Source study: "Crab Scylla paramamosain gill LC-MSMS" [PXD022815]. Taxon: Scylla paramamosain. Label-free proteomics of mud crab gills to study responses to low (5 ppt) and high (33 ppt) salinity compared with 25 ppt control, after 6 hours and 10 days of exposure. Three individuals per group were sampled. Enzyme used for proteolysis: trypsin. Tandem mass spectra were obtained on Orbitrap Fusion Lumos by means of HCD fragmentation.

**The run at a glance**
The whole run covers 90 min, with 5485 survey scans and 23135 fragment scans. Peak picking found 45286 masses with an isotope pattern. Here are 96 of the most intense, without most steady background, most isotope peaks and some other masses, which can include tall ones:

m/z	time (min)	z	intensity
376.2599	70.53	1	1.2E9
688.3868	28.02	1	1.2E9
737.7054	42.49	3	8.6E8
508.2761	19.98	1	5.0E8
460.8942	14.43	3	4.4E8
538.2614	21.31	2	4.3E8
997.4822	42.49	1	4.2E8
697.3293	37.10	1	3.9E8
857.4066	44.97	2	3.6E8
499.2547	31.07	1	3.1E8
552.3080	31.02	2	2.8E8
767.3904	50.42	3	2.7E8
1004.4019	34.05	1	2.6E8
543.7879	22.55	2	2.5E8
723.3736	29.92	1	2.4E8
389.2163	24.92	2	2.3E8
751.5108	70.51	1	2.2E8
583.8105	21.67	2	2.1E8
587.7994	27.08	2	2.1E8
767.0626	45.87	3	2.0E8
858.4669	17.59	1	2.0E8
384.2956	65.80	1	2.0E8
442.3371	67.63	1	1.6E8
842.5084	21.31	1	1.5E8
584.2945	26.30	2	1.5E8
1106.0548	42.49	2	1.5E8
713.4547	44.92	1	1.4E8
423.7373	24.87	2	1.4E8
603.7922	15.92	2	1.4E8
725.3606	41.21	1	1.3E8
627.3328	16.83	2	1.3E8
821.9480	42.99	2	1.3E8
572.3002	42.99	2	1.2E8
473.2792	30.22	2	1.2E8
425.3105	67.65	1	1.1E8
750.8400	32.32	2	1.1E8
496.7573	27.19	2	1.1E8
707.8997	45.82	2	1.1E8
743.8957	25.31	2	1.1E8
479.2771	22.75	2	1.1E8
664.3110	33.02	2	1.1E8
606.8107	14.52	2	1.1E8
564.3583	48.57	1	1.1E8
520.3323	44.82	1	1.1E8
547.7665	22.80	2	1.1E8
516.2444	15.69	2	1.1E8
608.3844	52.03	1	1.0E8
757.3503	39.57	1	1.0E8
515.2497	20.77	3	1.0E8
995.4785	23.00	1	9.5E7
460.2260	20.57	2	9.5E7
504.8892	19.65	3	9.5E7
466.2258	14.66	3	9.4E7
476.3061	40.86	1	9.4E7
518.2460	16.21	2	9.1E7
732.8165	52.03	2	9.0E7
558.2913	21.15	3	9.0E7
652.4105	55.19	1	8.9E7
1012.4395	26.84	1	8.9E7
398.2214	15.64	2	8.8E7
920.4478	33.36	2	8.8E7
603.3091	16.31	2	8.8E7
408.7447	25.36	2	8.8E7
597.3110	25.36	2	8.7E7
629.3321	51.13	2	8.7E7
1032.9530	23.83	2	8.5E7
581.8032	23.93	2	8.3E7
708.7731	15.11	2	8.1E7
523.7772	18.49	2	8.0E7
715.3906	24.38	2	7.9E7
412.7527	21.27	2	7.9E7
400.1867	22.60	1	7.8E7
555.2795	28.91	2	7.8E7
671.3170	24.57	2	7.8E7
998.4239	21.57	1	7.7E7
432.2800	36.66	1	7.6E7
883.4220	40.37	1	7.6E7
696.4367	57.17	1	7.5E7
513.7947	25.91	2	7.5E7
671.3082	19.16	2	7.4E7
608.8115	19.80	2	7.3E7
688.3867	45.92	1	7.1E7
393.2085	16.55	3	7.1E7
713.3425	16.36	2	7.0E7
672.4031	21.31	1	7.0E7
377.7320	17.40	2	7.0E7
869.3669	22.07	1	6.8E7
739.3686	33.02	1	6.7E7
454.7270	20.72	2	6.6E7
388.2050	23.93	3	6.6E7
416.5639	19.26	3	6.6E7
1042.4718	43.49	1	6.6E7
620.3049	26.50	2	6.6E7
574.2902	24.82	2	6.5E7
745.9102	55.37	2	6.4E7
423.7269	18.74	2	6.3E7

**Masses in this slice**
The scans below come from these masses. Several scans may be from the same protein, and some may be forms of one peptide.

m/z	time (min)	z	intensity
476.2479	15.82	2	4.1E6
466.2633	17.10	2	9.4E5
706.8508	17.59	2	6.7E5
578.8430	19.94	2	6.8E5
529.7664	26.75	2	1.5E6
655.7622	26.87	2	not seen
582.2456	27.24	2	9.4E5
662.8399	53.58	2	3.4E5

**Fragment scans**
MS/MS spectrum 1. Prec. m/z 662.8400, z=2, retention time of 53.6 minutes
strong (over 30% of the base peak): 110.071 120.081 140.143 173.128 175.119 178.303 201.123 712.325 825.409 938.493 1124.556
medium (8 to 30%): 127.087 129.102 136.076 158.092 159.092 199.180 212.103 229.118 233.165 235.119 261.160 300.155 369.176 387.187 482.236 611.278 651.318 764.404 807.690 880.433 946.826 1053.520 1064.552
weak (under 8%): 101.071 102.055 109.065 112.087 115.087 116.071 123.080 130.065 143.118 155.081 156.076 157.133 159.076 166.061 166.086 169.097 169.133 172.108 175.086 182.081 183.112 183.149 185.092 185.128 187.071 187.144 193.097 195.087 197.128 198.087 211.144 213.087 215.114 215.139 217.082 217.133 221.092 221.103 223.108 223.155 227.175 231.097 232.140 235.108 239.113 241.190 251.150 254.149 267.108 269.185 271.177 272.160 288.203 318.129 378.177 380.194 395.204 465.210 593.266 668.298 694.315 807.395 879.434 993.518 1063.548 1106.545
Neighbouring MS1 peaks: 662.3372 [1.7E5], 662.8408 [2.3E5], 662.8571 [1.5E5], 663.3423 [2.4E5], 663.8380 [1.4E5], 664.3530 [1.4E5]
Ions assigned: 175.119 = y1; 938.493 = y7; 1124.556 = y9; 201.123 = b2; 272.160 = b3; 387.187 = b4; 158.092 = y1-NH3; 1106.545 = y9-H2O; 183.112 = b2-H2O; 254.149 = b3-H2O; 369.176 = b4-H2O; 173.128 = a2; 101.071 = Imm-Q; 110.071 = Imm-H; 112.087 = Imm-R-NH3; 159.092 = Imm-W
Ranking: {"TVADSWKHQPR": 0.55, "none of these": 0.45}

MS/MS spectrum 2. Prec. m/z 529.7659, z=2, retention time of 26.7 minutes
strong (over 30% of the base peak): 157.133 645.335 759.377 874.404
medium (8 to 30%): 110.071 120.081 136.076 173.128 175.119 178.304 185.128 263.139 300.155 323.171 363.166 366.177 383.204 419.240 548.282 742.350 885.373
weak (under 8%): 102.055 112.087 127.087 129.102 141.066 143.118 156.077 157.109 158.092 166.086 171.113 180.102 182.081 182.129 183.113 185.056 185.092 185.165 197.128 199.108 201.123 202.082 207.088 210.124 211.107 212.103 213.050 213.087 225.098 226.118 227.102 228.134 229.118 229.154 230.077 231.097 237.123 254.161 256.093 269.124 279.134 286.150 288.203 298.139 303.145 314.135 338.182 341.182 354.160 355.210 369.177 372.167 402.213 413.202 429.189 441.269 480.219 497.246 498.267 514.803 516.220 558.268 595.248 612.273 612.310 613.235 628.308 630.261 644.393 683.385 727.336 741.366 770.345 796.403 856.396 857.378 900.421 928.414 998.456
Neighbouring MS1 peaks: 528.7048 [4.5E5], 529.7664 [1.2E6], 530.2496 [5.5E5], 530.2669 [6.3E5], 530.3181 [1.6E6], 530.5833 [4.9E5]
Ions assigned: 166.086 = y1; 263.139 = y2; 419.240 = y3; 548.282 = y4; 645.335 = y5; 323.171 = y5^2; 759.377 = y6; 874.404 = y7; 185.128 = b2; 300.155 = b3; 402.213 = y3-NH3; 628.308 = y5-NH3; 741.366 = y6-H2O; 742.350 = y6-NH3; 856.396 = y7-H2O; 857.378 = y7-NH3; 429.189 = y7-NH3^2; 157.133 = a2; 199.108 = PE-CO internal; 201.123 = LD-CO internal; 202.082 = DN-CO internal; 212.103 = NP internal; 227.102 = PE internal; 229.118 = LD internal; 230.077 = DN internal; 254.161 = RP internal; 286.150 = ER internal; 383.204 = PER internal; 497.246 = NPER internal; 102.055 = Imm-E; 112.087 = Imm-R-NH3; 120.081 = Imm-F
Ranking: {"ALDNPERPF": 0.99}

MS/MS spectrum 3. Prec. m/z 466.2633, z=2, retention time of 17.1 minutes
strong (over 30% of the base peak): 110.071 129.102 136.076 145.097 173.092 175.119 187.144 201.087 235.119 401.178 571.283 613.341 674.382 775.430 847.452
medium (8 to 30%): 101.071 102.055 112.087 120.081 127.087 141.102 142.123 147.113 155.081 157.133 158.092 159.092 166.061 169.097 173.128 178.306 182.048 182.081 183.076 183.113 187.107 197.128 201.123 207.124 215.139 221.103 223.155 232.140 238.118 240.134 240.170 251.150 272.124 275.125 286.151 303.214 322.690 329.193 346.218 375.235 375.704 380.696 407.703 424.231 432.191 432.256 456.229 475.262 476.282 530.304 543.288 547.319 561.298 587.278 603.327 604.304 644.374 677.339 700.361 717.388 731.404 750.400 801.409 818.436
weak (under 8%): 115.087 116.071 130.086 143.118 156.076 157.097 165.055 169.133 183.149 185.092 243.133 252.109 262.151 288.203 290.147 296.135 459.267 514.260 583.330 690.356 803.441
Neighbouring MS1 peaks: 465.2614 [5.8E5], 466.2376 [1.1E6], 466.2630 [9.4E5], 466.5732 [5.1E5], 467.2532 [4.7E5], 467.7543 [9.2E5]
Ions assigned: 175.119 = y1; 346.218 = y2; 475.262 = y3; 604.304 = y4; 717.388 = y5; 818.436 = y6; 215.139 = b2; 158.092 = y1-NH3; 329.193 = y2-NH3; 587.278 = y4-NH3; 700.361 = y5-NH3; 801.409 = y6-NH3; 197.128 = b2-H2O; 187.144 = a2; 102.055 = Imm-E; 112.087 = Imm-R-NH3
Ranking: {"ITLEEK(carb)R": 0.85, "none of these": 0.15}

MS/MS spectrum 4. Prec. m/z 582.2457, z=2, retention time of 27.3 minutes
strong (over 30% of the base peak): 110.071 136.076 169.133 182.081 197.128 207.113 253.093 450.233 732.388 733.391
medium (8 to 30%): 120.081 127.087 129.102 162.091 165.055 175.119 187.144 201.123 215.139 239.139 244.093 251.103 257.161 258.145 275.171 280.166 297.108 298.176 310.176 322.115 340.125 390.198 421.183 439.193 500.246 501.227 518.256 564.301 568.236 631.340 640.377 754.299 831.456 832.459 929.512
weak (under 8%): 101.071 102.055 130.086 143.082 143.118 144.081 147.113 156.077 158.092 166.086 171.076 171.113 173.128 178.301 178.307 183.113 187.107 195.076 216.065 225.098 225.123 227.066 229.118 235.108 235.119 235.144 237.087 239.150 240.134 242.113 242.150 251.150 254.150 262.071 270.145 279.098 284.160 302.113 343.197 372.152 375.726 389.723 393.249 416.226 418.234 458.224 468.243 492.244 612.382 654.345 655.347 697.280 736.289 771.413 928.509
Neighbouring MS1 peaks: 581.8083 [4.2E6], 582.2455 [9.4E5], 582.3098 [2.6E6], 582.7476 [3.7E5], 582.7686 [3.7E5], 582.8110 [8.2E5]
Ions assigned: 182.081 = y1; 297.108 = y2; 253.093 = b2; 340.125 = b3; 439.193 = b4; 568.236 = b5; 697.280 = b6; 754.299 = b7; 279.098 = y2-H2O; 322.115 = b3-H2O; 421.183 = b4-H2O; 736.289 = b7-H2O; 225.098 = a2; 102.055 = Imm-E; 110.071 = Imm-H; 136.076 = Imm-Y
Ranking: {"DHSVEEGLDY": 0.99}

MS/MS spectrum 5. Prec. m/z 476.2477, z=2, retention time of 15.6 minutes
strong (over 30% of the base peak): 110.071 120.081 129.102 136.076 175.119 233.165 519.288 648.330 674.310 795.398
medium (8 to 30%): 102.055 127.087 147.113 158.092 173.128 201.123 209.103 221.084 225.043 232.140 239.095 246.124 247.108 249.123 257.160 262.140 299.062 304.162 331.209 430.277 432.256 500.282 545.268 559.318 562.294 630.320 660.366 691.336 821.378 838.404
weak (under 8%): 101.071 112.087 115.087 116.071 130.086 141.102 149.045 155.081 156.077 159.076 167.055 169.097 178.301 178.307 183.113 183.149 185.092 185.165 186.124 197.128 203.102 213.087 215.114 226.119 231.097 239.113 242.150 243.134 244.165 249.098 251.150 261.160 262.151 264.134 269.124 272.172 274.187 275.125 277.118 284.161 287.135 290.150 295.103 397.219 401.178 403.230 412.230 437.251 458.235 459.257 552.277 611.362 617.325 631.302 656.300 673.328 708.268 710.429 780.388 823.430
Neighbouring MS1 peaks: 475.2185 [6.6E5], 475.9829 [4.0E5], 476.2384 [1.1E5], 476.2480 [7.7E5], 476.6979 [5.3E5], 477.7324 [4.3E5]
Ions assigned: 175.119 = y1; 304.162 = y2; 562.294 = y4; 691.336 = y5; 838.404 = y6; 261.160 = b2; 648.330 = b5; 158.092 = y1-NH3; 287.135 = y2-NH3; 458.235 = y3-NH3; 545.268 = y4-NH3; 673.328 = y5-H2O; 674.310 = y5-NH3; 821.378 = y6-NH3; 630.320 = b5-H2O; 631.302 = b5-NH3; 233.165 = a2; 102.055 = Imm-E; 112.087 = Imm-R-NH3; 120.081 = Imm-F
Ranking: {"IFESK(carb)ER": 0.75, "none of these": 0.25}

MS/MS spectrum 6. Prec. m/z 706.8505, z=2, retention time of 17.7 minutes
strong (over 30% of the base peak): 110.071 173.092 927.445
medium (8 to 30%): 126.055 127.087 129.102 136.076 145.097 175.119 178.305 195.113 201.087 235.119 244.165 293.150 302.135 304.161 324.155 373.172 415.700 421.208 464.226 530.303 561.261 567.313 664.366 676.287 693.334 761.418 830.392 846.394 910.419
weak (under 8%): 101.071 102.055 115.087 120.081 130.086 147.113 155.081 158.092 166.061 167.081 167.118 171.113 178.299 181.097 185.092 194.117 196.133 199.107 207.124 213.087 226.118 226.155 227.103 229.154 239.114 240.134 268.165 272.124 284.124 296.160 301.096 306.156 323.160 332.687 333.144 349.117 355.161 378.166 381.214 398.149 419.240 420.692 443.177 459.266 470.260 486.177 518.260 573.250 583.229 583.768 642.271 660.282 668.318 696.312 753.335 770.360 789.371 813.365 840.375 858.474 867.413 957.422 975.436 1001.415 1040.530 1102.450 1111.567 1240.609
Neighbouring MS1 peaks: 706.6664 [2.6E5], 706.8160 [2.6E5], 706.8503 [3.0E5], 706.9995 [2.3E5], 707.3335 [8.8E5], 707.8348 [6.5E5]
Ions assigned: 147.113 = y1; 381.214 = y3; 373.172 = b4; 846.394 = b9; 129.102 = y1-H2O; 130.086 = y1-NH3; 240.134 = b3-H2O; 355.161 = b4-H2O; 136.076 = Imm-Y
Ranking: {"SLGDAMTGIANYAK with an M+1 precursor": 0.50, "none of these": 0.50}

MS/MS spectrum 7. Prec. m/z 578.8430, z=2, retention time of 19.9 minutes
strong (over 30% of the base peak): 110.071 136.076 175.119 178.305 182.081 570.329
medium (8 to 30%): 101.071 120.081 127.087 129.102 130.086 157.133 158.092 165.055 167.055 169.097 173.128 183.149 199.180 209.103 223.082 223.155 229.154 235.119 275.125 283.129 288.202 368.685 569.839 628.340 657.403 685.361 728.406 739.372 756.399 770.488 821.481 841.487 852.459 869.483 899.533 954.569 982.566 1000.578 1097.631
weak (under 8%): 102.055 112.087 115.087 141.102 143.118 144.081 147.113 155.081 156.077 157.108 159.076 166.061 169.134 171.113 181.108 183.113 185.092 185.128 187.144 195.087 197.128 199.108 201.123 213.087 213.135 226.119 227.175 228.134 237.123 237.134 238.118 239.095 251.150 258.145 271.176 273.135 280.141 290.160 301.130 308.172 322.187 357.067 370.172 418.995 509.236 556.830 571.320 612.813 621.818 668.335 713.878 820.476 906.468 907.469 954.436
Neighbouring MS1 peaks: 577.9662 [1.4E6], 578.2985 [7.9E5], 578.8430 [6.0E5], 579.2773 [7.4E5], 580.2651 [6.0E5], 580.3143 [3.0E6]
Ions assigned: 175.119 = y1; 288.202 = y2; 657.403 = y6; 770.488 = y7; 899.533 = y8; 1000.578 = y9; 571.320 = b5; 685.361 = b6; 756.399 = b7; 869.483 = b8; 982.566 = b9; 157.108 = y1-H2O; 158.092 = y1-NH3; 271.176 = y2-NH3; 370.172 = b3-NH3; 668.335 = b6-NH3; 739.372 = b7-NH3; 852.459 = b8-NH3; 728.406 = a7; 841.487 = a8; 954.569 = a9; 569.839 = precursor-H2O^2; 570.329 = precursor-NH3^2; 102.055 = Imm-E; 112.087 = Imm-R-NH3
Ranking: {"RTEIANALIR": 0.99}

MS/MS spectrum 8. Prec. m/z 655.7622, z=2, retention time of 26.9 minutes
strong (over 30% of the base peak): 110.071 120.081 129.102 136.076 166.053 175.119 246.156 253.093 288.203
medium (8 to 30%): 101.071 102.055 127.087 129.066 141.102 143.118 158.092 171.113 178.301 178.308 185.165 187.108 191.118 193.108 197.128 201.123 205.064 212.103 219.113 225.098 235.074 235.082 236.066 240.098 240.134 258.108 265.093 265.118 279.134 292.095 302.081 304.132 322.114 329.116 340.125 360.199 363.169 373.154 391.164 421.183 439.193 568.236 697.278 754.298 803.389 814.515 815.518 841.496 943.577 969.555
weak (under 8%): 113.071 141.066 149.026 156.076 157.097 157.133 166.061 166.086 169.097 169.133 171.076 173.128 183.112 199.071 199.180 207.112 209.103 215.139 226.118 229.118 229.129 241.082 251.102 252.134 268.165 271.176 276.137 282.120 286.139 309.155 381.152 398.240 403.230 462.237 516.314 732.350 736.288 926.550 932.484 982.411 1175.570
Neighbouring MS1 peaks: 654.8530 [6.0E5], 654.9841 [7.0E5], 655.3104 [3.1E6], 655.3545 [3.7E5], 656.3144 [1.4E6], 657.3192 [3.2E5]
Against scan 4, the neutral mass is about 147.03 Da heavier. Shared peaks include that scan's b2, b3, b4, b5, b6 and b7. Moved by the same mass: that scan's y1 to 329.116 (y2 here).
Ions assigned: 166.053 = y1; 329.116 = y2; 253.093 = b2; 340.125 = b3; 439.193 = b4; 568.236 = b5; 697.278 = b6; 754.298 = b7; 982.411 = b9; 265.118 = y2-CH4SO; 235.082 = b2-H2O; 322.114 = b3-H2O; 421.183 = b4-H2O; 736.288 = b7-H2O; 225.098 = a2; 286.139 = GLD internal; 102.055 = Imm-E; 110.071 = Imm-H; 136.076 = Imm-Y
Ranking: {"DHSVEEGLDYM(ox)": 0.99}

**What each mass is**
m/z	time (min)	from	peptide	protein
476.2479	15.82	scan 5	IFESK(carb)ER (uncertain)	Delta(3,5)-Delta(2,4)-dienoyl-CoA isomerase, mitochondrial (A0AAW0SZT9), if the peptide is right
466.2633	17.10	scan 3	ITLEEK(carb)R	GDH
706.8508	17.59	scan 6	SLGDAMTGIANYAK with an M+1 precursor (only a guess)	Talin-2 (A0AAW0UWY4), if the peptide is right
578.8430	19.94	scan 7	RTEIANALIR	F-actin-capping protein subunit beta (A0AAW0THQ6)
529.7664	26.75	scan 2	ALDNPERPF	Phosphoglycerate kinase (A0AAW0T060)
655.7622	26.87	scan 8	DHSVEEGLDYM(ox)	Delta(3,5)-Delta(2,4)-dienoyl-CoA isomerase, mitochondrial (A0AAW0SZT9)
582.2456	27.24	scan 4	DHSVEEGLDY	Delta(3,5)-Delta(2,4)-dienoyl-CoA isomerase, mitochondrial (A0AAW0SZT9)
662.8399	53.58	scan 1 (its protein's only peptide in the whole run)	TVADSWKHQPR (uncertain)	Uncharacterized protein (A0AAW0US27), if the peptide is right (rests on one peptide)

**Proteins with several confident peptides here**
- Scans 4 and 8: 2 peptides of Delta(3,5)-Delta(2,4)-dienoyl-CoA isomerase, mitochondrial (O3P69_019422, A0AAW0SZT9). These scans cover residues 273-283 of its 316 residues. Scan 5 may belong here too.